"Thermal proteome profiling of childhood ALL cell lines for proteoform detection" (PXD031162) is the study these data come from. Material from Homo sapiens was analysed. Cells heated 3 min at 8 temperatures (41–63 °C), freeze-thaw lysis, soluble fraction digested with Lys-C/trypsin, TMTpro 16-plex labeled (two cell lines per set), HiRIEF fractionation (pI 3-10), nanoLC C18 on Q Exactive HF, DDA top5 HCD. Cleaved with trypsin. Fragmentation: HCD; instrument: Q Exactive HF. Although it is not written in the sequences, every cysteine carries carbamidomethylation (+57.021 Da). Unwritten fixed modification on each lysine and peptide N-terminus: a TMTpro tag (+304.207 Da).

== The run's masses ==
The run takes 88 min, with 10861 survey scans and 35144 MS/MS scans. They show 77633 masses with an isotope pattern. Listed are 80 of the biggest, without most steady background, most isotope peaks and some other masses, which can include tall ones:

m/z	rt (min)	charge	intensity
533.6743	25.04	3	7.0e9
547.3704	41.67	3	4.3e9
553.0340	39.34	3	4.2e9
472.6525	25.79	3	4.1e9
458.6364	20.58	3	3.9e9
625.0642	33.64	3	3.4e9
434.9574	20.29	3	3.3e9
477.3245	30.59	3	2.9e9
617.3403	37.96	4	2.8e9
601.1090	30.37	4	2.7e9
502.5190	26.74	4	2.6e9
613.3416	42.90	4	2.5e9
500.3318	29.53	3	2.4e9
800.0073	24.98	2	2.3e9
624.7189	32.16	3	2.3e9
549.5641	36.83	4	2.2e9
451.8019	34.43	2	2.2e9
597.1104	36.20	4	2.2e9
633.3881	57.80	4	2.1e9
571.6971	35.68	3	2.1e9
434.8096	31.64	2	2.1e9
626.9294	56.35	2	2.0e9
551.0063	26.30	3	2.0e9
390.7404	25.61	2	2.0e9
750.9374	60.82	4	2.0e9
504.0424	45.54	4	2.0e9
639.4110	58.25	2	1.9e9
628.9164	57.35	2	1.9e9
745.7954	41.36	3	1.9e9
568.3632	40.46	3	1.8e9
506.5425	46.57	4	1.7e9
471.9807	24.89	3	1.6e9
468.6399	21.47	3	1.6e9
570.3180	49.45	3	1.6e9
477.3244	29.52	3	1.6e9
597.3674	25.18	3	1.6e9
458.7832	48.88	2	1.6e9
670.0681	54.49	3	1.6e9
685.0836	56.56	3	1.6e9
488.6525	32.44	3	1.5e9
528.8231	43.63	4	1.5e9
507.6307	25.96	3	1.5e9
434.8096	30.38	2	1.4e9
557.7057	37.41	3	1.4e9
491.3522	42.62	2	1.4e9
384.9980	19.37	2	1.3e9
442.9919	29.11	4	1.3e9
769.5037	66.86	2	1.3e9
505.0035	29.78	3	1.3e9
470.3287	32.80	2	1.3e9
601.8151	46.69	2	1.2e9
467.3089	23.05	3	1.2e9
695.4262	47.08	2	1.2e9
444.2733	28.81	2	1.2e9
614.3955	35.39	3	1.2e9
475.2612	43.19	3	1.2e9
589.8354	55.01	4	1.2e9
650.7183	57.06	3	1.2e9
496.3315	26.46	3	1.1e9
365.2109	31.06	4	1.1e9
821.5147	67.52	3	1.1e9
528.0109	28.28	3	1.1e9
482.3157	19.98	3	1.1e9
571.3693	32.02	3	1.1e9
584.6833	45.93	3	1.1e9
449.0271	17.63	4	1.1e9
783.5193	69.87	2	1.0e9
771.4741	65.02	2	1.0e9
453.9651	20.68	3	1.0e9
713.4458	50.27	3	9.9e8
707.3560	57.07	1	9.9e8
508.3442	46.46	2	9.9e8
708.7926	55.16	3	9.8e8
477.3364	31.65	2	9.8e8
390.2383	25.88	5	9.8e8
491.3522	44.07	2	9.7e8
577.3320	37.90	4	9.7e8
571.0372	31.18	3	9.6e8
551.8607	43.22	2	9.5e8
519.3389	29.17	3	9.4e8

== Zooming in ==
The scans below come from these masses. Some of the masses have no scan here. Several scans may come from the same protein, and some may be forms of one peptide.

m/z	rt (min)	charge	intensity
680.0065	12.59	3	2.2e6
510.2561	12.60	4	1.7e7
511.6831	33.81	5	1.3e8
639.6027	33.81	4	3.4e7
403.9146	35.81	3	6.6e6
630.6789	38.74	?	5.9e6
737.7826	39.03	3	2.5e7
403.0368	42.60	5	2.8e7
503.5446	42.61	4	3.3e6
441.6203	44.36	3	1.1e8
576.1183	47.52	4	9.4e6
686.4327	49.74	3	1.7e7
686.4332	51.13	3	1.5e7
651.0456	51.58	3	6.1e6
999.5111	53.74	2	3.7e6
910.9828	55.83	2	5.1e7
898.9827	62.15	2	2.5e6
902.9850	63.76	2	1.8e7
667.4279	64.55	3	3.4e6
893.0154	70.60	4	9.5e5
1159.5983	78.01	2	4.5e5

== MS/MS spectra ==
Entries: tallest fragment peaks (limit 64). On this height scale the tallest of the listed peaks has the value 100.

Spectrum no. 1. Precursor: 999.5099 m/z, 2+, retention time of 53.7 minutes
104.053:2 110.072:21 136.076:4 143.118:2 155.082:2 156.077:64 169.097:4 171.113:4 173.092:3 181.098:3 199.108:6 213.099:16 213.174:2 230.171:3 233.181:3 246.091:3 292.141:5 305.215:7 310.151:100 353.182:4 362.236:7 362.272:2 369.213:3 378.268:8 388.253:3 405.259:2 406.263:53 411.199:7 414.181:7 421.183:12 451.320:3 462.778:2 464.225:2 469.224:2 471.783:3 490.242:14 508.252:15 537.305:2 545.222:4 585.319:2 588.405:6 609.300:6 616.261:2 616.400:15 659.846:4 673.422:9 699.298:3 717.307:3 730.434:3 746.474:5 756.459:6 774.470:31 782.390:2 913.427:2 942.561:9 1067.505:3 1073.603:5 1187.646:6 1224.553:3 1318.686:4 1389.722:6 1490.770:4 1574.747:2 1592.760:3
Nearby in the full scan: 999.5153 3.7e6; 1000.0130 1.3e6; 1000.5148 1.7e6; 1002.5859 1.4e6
Ions assigned:
y1: 156.077
y2: 213.099
y3: 310.151
y4: 411.199
y5: 508.252
y6: 609.300
y12: 1224.553
y16: 1592.760
b1: 406.263
b3: 616.400
b4: 673.422
b5: 774.470
b7: 942.561
b8: 1073.603
b9: 1187.646
b10: 1318.686
b11: 1389.722
b12: 1490.770
y3-H2O: 292.141
y5-H2O: 490.242
y16-H2O: 1574.747
b5-H2O: 756.459
a1: 378.268
a3: 588.405
a5: 746.474
internal IG-CO: 143.118
internal PG: 155.082
internal PA: 169.097
internal IG: 171.113
internal AT: 173.092
internal TP-H2O: 181.098
internal TP: 199.108
internal MN: 246.091
internal PTPG: 353.182
internal PIGT: 369.213
internal PAMN: 414.181
internal PIGTPA: 537.305
internal PAMNM: 545.222
internal PAMNMA: 616.261
imm. M: 104.053
imm. H: 110.072
whole tag: 305.215
ID: TPIGTPAMNMATPTPGH, probability 99%
From: Splicing factor 3B subunit 1 (SF3B1, O75533)

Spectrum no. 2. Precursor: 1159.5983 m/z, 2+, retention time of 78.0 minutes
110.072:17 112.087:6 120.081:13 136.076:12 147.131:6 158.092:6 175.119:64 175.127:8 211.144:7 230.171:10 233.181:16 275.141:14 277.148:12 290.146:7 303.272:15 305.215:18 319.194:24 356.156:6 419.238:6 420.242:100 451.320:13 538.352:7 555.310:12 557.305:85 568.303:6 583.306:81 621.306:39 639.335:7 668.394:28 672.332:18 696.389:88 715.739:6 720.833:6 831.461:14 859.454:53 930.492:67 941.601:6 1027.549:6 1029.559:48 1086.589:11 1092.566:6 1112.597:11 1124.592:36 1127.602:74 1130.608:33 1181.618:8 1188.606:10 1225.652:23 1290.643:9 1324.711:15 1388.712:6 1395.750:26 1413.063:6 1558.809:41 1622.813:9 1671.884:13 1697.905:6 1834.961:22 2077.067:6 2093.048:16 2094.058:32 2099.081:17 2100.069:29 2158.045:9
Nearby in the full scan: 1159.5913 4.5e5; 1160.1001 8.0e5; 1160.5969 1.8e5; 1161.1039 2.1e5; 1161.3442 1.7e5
Ions assigned:
y1: 175.119
y2: 290.146
y5: 621.306
y10: 1188.606
y12: 1388.712
y14: 1622.813
b1: 420.242
b2: 583.306
b3: 696.389
b4: 859.454
b5: 930.492
b6: 1029.559
b7: 1130.608
b12: 1697.905
y1-NH3: 158.092
y5-CH4SO: 557.305
y6-CH4SO: 672.332
y9-CH4SO: 1027.549
y10-CH4SO: 1124.592
y11-CH4SO: 1225.652
y12-CH4SO: 1324.711
y13-CH4SO: 1395.750
y14-CH4SO: 1558.809
y16-CH4SO: 1834.961
b7-H2O: 1112.597
a2: 555.310
a3: 668.394
a4: 831.461
prec-CH4SO++: 1127.602
internal PL: 211.144
internal PLLED: 568.303
internal PLLEDA: 639.335
imm. R-NH3: 112.087
imm. Y: 136.076
whole tag: 305.215
ID: DYIYAVTPLLEDALM[+15.9949]DR, probability 99%
From: Splicing factor 3B subunit 1 (SF3B1, O75533)

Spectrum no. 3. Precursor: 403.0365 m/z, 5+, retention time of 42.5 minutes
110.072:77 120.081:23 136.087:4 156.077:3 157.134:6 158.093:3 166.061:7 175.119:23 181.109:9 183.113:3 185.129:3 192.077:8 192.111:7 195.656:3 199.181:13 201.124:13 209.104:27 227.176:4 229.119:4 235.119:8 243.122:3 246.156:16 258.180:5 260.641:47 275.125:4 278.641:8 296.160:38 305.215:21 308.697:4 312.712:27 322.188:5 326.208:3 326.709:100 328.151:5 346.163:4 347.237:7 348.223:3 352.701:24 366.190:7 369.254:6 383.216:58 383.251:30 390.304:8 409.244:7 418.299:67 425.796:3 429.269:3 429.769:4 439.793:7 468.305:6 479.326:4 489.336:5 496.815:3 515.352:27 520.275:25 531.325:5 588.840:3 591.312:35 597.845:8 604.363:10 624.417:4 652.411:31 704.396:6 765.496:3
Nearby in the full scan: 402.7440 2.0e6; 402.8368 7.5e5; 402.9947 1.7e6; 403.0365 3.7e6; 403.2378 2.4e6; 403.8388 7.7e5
Ions assigned:
y1: 175.119
y2: 246.156
y3: 383.216
y3++: 192.111
y4: 520.275
y4++: 260.641
y5: 591.312
y5++: 296.160
y6: 704.396
y6++: 352.701
y7++: 409.244
b1: 418.299
b2: 515.352
b3: 652.411
b3++: 326.709
b4: 765.496
b4++: 383.251
b5++: 439.793
b6++: 468.305
b7++: 496.815
b9++: 597.845
y1-NH3: 158.093
y3-NH3: 366.190
b8-H2O++: 531.325
b9-H2O++: 588.840
a1: 390.304
a3: 624.417
internal IA-CO: 157.134
internal AH-CO: 181.109
internal IA: 185.129
internal II-CO: 199.181
internal DL-CO: 201.124
internal AH: 209.104
internal II: 227.176
internal DL: 229.119
internal PH: 235.119
internal HH: 275.125
internal IAH: 322.188
internal AHH: 346.163
imm. H: 110.072
whole tag: 305.215
ID: LPHIIGGSDLIAHHAR, probability 99%
From: Nibrin (NBN, O60934)

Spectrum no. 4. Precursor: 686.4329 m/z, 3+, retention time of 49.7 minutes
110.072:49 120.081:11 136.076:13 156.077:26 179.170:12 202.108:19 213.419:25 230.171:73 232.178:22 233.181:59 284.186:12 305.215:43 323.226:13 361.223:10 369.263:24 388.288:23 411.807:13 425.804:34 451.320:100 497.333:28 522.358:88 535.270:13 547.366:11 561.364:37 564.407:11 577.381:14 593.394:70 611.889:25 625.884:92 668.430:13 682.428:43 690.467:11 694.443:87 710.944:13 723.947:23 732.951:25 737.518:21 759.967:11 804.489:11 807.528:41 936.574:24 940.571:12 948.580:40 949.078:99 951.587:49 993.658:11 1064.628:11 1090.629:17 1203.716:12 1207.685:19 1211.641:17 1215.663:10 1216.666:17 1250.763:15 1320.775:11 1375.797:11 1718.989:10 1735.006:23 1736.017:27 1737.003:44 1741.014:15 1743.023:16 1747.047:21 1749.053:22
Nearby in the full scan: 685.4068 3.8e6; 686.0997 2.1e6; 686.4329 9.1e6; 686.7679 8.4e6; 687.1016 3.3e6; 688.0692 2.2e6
Ions assigned:
y1: 451.320
y2: 522.358
y3: 593.394
y4: 694.443
y5: 807.528
y6: 936.574
y7: 1064.628
y8: 1207.685
y9: 1320.775
b1: 737.518
b1++: 369.263
b2++: 425.804
b3: 993.658
b3++: 497.333
b4++: 561.364
b5: 1250.763
b5++: 625.884
b6++: 682.428
b7++: 732.951
b7-H2O++: 723.947
whole tag: 305.215
ID: KIE[+14.0157]QELTAAK, probability 90%
From: Charged multivesicular body protein 4b (CHMP4B, Q9H444)

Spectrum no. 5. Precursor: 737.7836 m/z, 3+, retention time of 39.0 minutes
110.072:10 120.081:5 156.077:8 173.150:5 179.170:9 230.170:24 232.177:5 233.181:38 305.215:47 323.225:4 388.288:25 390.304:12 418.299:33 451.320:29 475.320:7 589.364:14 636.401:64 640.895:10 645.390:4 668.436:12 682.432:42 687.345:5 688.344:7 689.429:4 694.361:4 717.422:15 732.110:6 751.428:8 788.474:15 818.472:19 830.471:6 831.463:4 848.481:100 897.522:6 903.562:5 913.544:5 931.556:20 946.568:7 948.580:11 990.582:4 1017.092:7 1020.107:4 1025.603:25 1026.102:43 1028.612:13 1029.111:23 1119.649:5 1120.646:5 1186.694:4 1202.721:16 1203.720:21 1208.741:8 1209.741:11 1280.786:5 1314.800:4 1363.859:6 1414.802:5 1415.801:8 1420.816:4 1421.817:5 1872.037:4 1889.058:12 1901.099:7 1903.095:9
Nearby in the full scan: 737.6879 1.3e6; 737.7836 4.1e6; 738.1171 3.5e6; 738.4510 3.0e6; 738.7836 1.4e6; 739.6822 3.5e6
Ions assigned:
y1: 451.320
y3: 636.401
y4: 751.428
y5: 848.481
y6: 1280.786
y6++: 640.895
y11++: 897.522
b1: 418.299
b2: 475.320
b3: 589.364
b4: 717.422
b5: 818.472
b6: 931.556
b7: 1363.859
b7++: 682.432
b9++: 788.474
y5-H2O: 830.471
b6-H2O: 913.544
a1: 390.304
a4: 689.429
a6: 903.562
prec-NH3+++: 732.110
internal KPD: 645.390
whole tag: 305.215
ID: LGNQTLKPDGQK, probability 99%
From: Protein lin-54 homolog (LIN54, Q6MZP7)

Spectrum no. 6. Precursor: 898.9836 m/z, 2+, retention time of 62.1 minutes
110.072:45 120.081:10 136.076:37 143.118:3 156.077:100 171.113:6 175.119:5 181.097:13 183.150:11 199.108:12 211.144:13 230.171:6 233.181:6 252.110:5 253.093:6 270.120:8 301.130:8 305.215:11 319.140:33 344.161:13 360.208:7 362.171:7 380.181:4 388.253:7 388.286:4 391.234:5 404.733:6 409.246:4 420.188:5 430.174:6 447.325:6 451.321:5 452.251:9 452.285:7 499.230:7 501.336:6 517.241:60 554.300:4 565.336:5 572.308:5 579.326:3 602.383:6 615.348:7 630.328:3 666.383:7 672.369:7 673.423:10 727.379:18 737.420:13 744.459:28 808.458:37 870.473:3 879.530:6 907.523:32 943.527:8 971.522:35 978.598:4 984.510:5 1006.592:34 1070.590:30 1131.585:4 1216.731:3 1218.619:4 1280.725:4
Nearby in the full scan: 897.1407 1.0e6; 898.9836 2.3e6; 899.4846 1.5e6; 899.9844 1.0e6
Ions assigned:
y1: 156.077
y2: 319.140
y3: 420.188
y4: 517.241
y5: 630.328
y6: 727.379
y10: 1131.585
b1: 452.251
b2: 565.336
b3: 666.383
b4: 737.420
b5: 808.458
b6: 971.522
b7: 1070.590
b9: 1280.725
y2-H2O: 301.130
y4-H2O: 499.230
b2-CH4SO: 501.336
b3-CH4SO: 602.383
b4-CH4SO: 673.423
b5-CH4SO: 744.459
b6-CH4SO: 907.523
b7-CH4SO: 1006.592
b9-CH4SO: 1216.731
a6: 943.527
internal PT-CO: 171.113
internal PT-H2O: 181.097
internal PL-CO: 183.150
internal PT: 199.108
internal PL: 211.144
internal PTY-H2O: 344.161
internal PTY: 362.171
internal PLPT: 409.246
internal PLPTY: 572.308
imm. H: 110.072
imm. Y: 136.076
whole tag: 305.215
ID: M[+15.9949]ITAAYVPLPTYH, probability 99%
From: RNA-binding protein 39 (RBM39, Q14498)

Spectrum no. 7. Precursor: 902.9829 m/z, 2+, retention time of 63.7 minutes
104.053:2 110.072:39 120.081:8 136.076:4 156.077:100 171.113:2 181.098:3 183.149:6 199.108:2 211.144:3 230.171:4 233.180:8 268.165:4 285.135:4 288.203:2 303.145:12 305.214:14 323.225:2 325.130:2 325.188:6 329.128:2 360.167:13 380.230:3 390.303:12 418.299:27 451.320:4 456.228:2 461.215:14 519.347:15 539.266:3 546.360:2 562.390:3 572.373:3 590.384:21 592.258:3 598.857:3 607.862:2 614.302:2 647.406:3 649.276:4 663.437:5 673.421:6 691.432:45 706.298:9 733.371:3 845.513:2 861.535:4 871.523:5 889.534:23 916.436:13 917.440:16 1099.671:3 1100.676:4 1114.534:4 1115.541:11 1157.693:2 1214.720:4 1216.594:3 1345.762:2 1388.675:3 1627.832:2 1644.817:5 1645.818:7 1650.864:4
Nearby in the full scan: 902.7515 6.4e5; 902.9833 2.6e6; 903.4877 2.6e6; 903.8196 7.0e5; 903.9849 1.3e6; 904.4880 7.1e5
Ions assigned:
y1: 156.077
y2: 303.145
y3: 360.167
y4: 461.215
y5: 592.258
y6: 649.276
y7: 706.298
y9: 916.436
y11: 1114.534
b1: 418.299
b2: 519.347
b3: 590.384
b4: 691.432
b6: 889.534
b8: 1099.671
y2-H2O: 285.135
b3-H2O: 572.373
b4-H2O: 673.421
b6-H2O: 871.523
a1: 390.303
a3: 562.390
a4: 663.437
a6: 861.535
internal LG: 171.113
internal TP-H2O: 181.098
internal PL-CO: 183.149
internal TP: 199.108
internal PL: 211.144
internal PLG: 268.165
internal PLGG: 325.188
internal PLGGM: 456.228
imm. M: 104.053
imm. H: 110.072
imm. F: 120.081
whole tag: 305.214
ID: LTATPTPLGGMTGFH, probability 99%
From: Splicing factor 3B subunit 1 (SF3B1, O75533)

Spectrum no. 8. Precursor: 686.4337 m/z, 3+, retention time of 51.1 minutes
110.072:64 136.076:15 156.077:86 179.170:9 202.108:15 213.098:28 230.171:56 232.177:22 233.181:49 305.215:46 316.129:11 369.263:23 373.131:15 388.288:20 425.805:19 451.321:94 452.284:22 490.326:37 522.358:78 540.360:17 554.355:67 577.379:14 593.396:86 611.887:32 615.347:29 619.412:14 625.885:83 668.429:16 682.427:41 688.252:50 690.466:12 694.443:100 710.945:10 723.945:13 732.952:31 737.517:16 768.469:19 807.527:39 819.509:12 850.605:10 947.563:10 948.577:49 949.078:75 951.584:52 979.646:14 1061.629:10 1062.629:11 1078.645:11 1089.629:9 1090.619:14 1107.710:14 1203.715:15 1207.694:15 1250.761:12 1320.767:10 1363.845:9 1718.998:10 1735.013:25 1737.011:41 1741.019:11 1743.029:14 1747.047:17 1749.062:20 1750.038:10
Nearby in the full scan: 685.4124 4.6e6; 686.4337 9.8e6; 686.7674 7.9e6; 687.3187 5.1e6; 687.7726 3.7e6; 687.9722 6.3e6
The same precursor as scan 4. A modification may sit on another residue here, which would move the fragments between the two sites. Recurring here: scan 4's b7++, y1, y2, y3, y4, y5, y8 and y9.
Ions assigned:
y1: 451.321
y2: 522.358
y3: 593.396
y4: 694.443
y5: 807.527
y7: 1078.645
y8: 1207.694
y9: 1320.767
b1: 737.517
b1++: 369.263
b2: 850.605
b2++: 425.805
b3: 979.646
b3++: 490.326
b4: 1107.710
b4++: 554.355
b5: 1250.761
b5++: 625.885
b6: 1363.845
b6++: 682.427
b7++: 732.952
b8++: 768.469
b7-H2O++: 723.945
whole tag: 305.215
ID: KIEQE[+14.0157]LTAAK, probability 90%
From: Charged multivesicular body protein 4b (CHMP4B, Q9H444)

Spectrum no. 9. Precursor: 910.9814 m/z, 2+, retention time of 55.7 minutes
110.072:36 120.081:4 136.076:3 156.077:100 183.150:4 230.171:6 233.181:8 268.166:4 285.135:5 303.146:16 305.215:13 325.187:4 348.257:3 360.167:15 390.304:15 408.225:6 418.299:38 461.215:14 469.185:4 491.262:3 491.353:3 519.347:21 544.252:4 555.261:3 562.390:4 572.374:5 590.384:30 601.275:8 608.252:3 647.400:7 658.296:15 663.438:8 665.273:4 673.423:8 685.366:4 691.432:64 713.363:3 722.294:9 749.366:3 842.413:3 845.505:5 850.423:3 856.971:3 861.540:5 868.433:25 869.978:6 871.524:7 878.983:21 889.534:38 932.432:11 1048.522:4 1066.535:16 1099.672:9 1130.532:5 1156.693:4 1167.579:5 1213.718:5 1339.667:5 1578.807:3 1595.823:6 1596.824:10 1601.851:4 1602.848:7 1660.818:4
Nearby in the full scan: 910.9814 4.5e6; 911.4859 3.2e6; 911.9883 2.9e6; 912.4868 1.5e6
Compared with scan 7, this peptide measures about 16.00 Da heavier. Shared peaks include that scan's b3, b4, b6, b8, y1, y2, y3 and y4. Shifted by that mass: that scan's y5 to 608.252, y6 to 665.273, y7 to 722.294, y9 to 932.432, y11 to 1130.532.
Ions assigned:
y1: 156.077
y2: 303.146
y3: 360.167
y4: 461.215
y5: 608.252
y6: 665.273
y7: 722.294
y9: 932.432
y11: 1130.532
b1: 418.299
b2: 519.347
b3: 590.384
b4: 691.432
b6: 889.534
b8: 1099.672
b9: 1156.693
b10: 1213.718
y2-H2O: 285.135
y5-CH4SO: 544.252
y6-CH4SO: 601.275
y7-CH4SO: 658.296
y9-CH4SO: 868.433
y11-CH4SO: 1066.535
y12-CH4SO: 1167.579
y14-CH4SO: 1339.667
b3-H2O: 572.374
b4-H2O: 673.423
b6-H2O: 871.524
a1: 390.304
a2: 491.353
a3: 562.390
a4: 663.438
a6: 861.540
prec-CH4SO++: 878.983
internal PLG: 268.166
internal PLGG: 325.187
imm. H: 110.072
imm. F: 120.081
whole tag: 305.215
ID: LTATPTPLGGM[+15.9949]TGFH, probability 99%
From: Splicing factor 3B subunit 1 (SF3B1, O75533)

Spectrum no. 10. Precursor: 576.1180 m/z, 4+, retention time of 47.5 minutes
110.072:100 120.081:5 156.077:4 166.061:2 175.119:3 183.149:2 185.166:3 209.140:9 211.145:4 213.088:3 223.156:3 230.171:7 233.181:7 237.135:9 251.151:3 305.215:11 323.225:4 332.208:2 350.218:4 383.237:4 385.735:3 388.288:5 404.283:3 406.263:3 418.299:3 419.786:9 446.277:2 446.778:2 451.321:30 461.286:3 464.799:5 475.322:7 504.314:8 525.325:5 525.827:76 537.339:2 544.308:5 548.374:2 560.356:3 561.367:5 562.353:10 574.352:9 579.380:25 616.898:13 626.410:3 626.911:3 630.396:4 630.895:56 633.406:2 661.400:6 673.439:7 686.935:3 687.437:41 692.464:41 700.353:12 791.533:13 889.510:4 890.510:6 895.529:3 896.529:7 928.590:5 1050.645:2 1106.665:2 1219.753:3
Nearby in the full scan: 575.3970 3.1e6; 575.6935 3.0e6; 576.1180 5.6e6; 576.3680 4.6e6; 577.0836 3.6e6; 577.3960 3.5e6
Ions assigned:
y1: 451.321
y2: 579.380
y3: 692.464
y4: 791.533
y5: 928.590
y5++: 464.799
y8++: 626.410
b1: 406.263
b2++: 419.786
b4: 1050.645
b4++: 525.827
b5++: 574.352
b6++: 630.895
b7++: 687.437
b8+++: 504.314
b9+++: 537.339
y2-H2O: 561.367
y2-NH3: 562.353
internal PL-CO: 183.149
internal HV-CO: 209.140
internal PL: 211.145
internal PD: 213.088
internal IH-CO: 223.156
internal HV: 237.135
internal IH: 251.151
internal IHV: 350.218
internal PLIH: 461.286
internal PLIHV: 560.356
internal PLIHVI: 673.439
imm. H: 110.072
whole tag: 305.215
y8++ isotope: 626.911
ID: TKPDPLIHVIQK, probability 99%
From: Zinc finger protein 507 (ZNF507, Q8TCN5)

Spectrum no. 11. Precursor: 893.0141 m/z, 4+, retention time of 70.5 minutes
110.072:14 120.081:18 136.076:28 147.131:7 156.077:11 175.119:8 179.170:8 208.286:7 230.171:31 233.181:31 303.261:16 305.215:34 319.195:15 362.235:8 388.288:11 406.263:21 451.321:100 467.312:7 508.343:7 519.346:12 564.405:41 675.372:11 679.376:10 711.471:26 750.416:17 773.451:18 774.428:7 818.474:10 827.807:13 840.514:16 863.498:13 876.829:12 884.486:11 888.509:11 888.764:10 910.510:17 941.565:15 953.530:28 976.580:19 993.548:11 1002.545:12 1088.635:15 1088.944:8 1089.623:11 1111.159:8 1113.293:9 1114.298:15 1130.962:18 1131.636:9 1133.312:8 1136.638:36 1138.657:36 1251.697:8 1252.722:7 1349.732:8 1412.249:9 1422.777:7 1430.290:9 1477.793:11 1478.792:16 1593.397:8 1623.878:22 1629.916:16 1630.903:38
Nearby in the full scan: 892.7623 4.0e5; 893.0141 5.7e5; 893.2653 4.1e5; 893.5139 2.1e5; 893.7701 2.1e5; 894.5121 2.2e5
Ions assigned:
y1: 451.321
y2: 564.405
y3: 711.471
y4: 840.514
y5: 941.565
y6: 1088.635
y7: 1251.697
y9: 1477.793
b1: 406.263
b2: 519.346
b3: 679.376
b4: 750.416
b5: 863.498
b6: 976.580
b9: 1349.732
b9++: 675.372
prec-NH3++++: 888.509
imm. F: 120.081
imm. Y: 136.076
whole tag: 305.215
prec-NH3++++ isotope: 888.764
y9 isotope: 1478.792
ID: TICALICGRPIVKPEYFTEFLK picked at isotope +1, probability 99%
From: Nibrin (NBN, O60934)

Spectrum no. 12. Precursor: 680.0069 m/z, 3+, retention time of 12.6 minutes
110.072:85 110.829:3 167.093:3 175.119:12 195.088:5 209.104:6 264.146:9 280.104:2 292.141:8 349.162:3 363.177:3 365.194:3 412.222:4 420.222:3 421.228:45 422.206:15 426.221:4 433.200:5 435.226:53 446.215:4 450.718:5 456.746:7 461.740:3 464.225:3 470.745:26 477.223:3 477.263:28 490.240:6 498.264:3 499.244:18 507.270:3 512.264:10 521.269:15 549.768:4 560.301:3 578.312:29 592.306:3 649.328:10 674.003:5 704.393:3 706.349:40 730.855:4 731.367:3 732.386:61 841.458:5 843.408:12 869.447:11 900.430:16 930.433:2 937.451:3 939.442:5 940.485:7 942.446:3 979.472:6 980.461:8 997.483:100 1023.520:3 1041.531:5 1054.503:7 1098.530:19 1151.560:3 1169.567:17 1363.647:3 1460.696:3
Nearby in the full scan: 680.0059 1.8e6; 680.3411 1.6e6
Ions assigned:
y1: 175.119
y4: 420.222
y5: 521.269
y6: 592.306
y7: 649.328
y8: 706.349
y9: 843.408
y9++: 422.206
y10: 900.430
y10++: 450.718
y11: 997.483
y11++: 499.244
y12: 1098.530
y12++: 549.768
y13: 1169.567
y15: 1363.647
y16: 1460.696
y16++: 730.855
b2: 477.263
b3: 578.312
b5: 732.386
b6: 869.447
b6++: 435.226
b7: 940.485
b7++: 470.745
b8: 1041.531
y11-H2O: 979.472
y11-NH3: 980.461
y11-H2O++: 490.240
y13-H2O: 1151.560
b3-H2O: 560.301
b6-H2O++: 426.221
b7-H2O++: 461.740
b8-H2O: 1023.520
b8-H2O++: 512.264
a5: 704.393
prec-H2O+++: 674.003
internal GH-CO: 167.093
internal GH: 195.088
internal HA: 209.104
internal PGH: 292.141
internal PGHG: 349.162
internal PGHA: 363.177
internal PGHAT: 464.225
internal PGHGGA: 477.223
imm. H: 110.072
ID: GDTPGHATPGHGGATSSAR, probability 99%
From: Splicing factor 3B subunit 1 (SF3B1, O75533)

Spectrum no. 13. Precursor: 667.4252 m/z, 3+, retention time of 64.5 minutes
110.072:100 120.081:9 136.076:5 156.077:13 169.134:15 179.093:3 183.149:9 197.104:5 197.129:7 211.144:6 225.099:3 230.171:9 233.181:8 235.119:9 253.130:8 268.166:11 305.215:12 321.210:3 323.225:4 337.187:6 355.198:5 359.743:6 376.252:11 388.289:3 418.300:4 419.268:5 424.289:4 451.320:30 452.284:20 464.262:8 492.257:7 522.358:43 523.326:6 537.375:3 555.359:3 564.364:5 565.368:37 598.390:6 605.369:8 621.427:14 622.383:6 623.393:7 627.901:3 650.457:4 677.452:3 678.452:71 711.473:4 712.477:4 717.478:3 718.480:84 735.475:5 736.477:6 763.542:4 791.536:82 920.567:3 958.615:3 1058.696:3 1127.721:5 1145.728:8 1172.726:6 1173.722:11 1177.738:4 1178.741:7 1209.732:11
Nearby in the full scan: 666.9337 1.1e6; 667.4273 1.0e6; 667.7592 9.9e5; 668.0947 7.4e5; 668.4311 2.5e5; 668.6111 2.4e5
Ions assigned:
y1: 451.320
y2: 522.358
y3: 621.427
y4: 718.480
y4++: 359.743
y9: 1209.732
y9++: 605.369
b1: 452.284
b2: 565.368
b3: 678.452
b4: 791.536
b7: 1058.696
b8: 1145.728
b8-H2O: 1127.721
a1: 424.289
a2: 537.375
a3: 650.457
a4: 763.542
internal PV-CO: 169.134
internal IP-CO: 183.149
internal SH-CO: 197.104
internal PV: 197.129
internal IP: 211.144
internal SH: 225.099
internal HP: 235.119
internal PLG: 268.166
internal PLGS: 355.198
internal PLGSH: 492.257
imm. H: 110.072
imm. F: 120.081
whole tag: 305.215
ID: FLIIPLGSHPVAK, probability 99%
From: Phosphofurin acidic cluster sorting protein 1 (PACS1, Q6VY07)

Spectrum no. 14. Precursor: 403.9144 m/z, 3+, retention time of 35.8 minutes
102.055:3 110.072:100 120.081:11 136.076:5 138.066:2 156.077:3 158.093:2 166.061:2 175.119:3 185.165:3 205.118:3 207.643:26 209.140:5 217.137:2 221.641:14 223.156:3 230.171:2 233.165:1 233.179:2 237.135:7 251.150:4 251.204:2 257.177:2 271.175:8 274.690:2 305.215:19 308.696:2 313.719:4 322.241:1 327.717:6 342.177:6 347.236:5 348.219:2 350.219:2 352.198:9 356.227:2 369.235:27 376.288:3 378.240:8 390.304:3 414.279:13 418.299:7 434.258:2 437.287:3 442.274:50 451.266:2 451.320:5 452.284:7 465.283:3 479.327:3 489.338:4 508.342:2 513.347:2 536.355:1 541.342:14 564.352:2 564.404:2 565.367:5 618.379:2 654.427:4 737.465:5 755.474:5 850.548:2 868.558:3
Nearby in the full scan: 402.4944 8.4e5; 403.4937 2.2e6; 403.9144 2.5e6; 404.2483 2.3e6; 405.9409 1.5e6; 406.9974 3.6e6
Ions assigned:
y2: 205.118
y3: 342.177
b1: 442.274
b1++: 221.641
b2: 541.342
b2++: 271.175
b3: 654.427
b3++: 327.717
b4: 755.474
b4++: 378.240
b5: 868.558
b4-H2O: 737.465
b4-H2O++: 369.235
b5-H2O: 850.548
a1: 414.279
a2: 513.347
internal HV-CO: 209.140
internal LH-CO: 223.156
internal HV: 237.135
internal LH: 251.150
internal LHV: 350.219
internal TLH: 352.198
internal TLHV: 451.266
internal ITLH: 465.283
imm. H: 110.072
whole tag: 305.215
ID: HVITLHVS, probability 95%
From: DNA replication licensing factor MCM5 (MCM5, P33992)

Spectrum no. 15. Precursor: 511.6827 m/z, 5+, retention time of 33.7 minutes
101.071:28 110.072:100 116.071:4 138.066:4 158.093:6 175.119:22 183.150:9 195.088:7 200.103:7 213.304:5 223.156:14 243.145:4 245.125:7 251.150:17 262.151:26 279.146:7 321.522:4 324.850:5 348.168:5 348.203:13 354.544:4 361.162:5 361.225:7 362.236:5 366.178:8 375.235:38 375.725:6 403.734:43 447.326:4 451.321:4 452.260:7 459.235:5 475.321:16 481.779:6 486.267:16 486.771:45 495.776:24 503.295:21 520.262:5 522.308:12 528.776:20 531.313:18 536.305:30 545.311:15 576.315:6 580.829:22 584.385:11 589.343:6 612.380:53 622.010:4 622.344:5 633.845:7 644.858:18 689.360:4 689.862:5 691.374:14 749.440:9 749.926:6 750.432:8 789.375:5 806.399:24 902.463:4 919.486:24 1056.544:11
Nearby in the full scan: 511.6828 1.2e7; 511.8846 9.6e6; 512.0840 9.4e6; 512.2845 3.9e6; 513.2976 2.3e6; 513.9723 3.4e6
Ions assigned:
y1: 175.119
y2: 262.151
y3: 375.235
y4: 503.295
y6: 691.374
y7: 806.399
y8: 919.486
y9: 1056.544
y9++: 528.776
y11++: 633.845
b1: 362.236
b2: 475.321
b3: 612.380
b4: 749.440
b5++: 403.734
b6++: 452.260
b7++: 495.776
b8++: 545.311
b9++: 580.829
b10++: 644.858
b12++: 749.926
b15+++: 622.010
y1-NH3: 158.093
y2-NH3: 245.125
y4-NH3: 486.267
y4-H2O++: 243.145
y7-NH3: 789.375
y8-NH3: 902.463
y9-NH3++: 520.262
y10-H2O++: 576.315
y12-NH3++: 689.360
b7-H2O++: 486.771
b8-H2O++: 536.305
a2: 447.326
a3: 584.385
internal HG: 195.088
internal AQ: 200.103
internal IH-CO: 223.156
internal IH: 251.150
internal PIH: 348.203
internal HLD: 366.178
imm. Q: 101.071
imm. H: 110.072
b15+++ isotope: 622.344
y12-NH3++ isotope: 689.862
b12++ isotope: 750.432
ID: GIHHGPSVAQPIHLDSTQLSR, probability 99%
From: Kinetochore protein Spc24 (SPC24, Q8NBT2)

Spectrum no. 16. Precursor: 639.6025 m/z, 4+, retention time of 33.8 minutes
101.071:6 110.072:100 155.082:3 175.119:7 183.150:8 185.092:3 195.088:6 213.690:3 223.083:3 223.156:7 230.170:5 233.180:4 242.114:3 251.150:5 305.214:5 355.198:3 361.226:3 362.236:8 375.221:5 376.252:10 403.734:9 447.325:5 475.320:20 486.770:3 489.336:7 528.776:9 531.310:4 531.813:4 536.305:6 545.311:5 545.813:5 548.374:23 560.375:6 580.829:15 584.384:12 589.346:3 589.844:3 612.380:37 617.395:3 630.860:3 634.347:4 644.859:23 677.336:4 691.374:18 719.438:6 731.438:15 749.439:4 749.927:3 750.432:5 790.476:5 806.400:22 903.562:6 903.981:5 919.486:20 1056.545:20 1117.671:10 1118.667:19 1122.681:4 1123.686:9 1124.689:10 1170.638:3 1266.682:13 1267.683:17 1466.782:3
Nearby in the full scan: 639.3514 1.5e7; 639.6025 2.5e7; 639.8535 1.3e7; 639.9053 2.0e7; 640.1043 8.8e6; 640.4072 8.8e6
Ions assigned:
y1: 175.119
y6: 691.374
y7: 806.400
y8: 919.486
y9: 1056.545
y9++: 528.776
y11: 1266.682
b1: 362.236
b2: 475.320
b3: 612.380
b4: 749.439
b4++: 375.221
b5++: 403.734
b8++: 545.311
b9++: 580.829
b10++: 644.859
b12++: 749.927
b7-H2O++: 486.770
b8-H2O++: 536.305
a2: 447.325
a3: 584.384
internal GP: 155.082
internal PS: 185.092
internal HG: 195.088
internal IH-CO: 223.156
internal GPS: 242.114
internal IH: 251.150
internal PSVA: 355.198
imm. Q: 101.071
imm. H: 110.072
whole tag: 305.214
b8++ isotope: 545.813
b12++ isotope: 750.432
y11 isotope: 1267.683
ID: GIHHGPSVAQPIHLDSTQLSR picked at isotope +1, probability 99%
From: Kinetochore protein Spc24 (SPC24, Q8NBT2)

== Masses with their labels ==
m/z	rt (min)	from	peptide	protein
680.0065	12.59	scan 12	GDTPGHATPGHGGATSSAR	SF3B1
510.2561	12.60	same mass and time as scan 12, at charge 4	GDTPGHATPGHGGATSSAR	SF3B1
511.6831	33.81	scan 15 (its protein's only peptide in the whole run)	GIHHGPSVAQPIHLDSTQLSR	SPC24 (rests on one peptide)
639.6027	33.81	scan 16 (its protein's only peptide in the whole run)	GIHHGPSVAQPIHLDSTQLSR picked at isotope +1	SPC24 (rests on one peptide)
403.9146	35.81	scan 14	HVITLHVS	MCM5
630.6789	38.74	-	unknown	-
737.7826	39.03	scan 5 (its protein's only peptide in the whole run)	LGNQTLKPDGQK	LIN54 (rests on one peptide)
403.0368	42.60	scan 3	LPHIIGGSDLIAHHAR	NBN
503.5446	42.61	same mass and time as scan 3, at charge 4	LPHIIGGSDLIAHHAR	NBN
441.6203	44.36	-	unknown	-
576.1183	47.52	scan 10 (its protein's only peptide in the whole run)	TKPDPLIHVIQK	ZNF507 (rests on one peptide)
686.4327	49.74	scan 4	KIE[+14.0157]QELTAAK	CHMP4B
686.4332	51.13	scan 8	KIEQE[+14.0157]LTAAK	CHMP4B
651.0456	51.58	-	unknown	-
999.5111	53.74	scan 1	TPIGTPAMNMATPTPGH	SF3B1
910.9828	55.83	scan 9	LTATPTPLGGM[+15.9949]TGFH	SF3B1
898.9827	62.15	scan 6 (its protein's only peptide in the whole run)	M[+15.9949]ITAAYVPLPTYH	RBM39 (rests on one peptide)
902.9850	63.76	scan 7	LTATPTPLGGMTGFH	SF3B1
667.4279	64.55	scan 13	FLIIPLGSHPVAK	PACS1
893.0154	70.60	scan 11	TICALICGRPIVKPEYFTEFLK picked at isotope +1	NBN
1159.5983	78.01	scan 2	DYIYAVTPLLEDALM[+15.9949]DR	SF3B1

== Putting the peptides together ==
- Scans 1, 2, 7, 9 and 12: 4 peptides of Splicing factor 3B subunit 1 (SF3B1, O75533). These scans cover residues 271-289, 358-374, 431-445 and 1164-1180 of its 1304 residues.
- Scans 3 and 11: 2 peptides of Nibrin (NBN, O60934). These scans cover residues 161-182 and 699-714 of its 754 residues.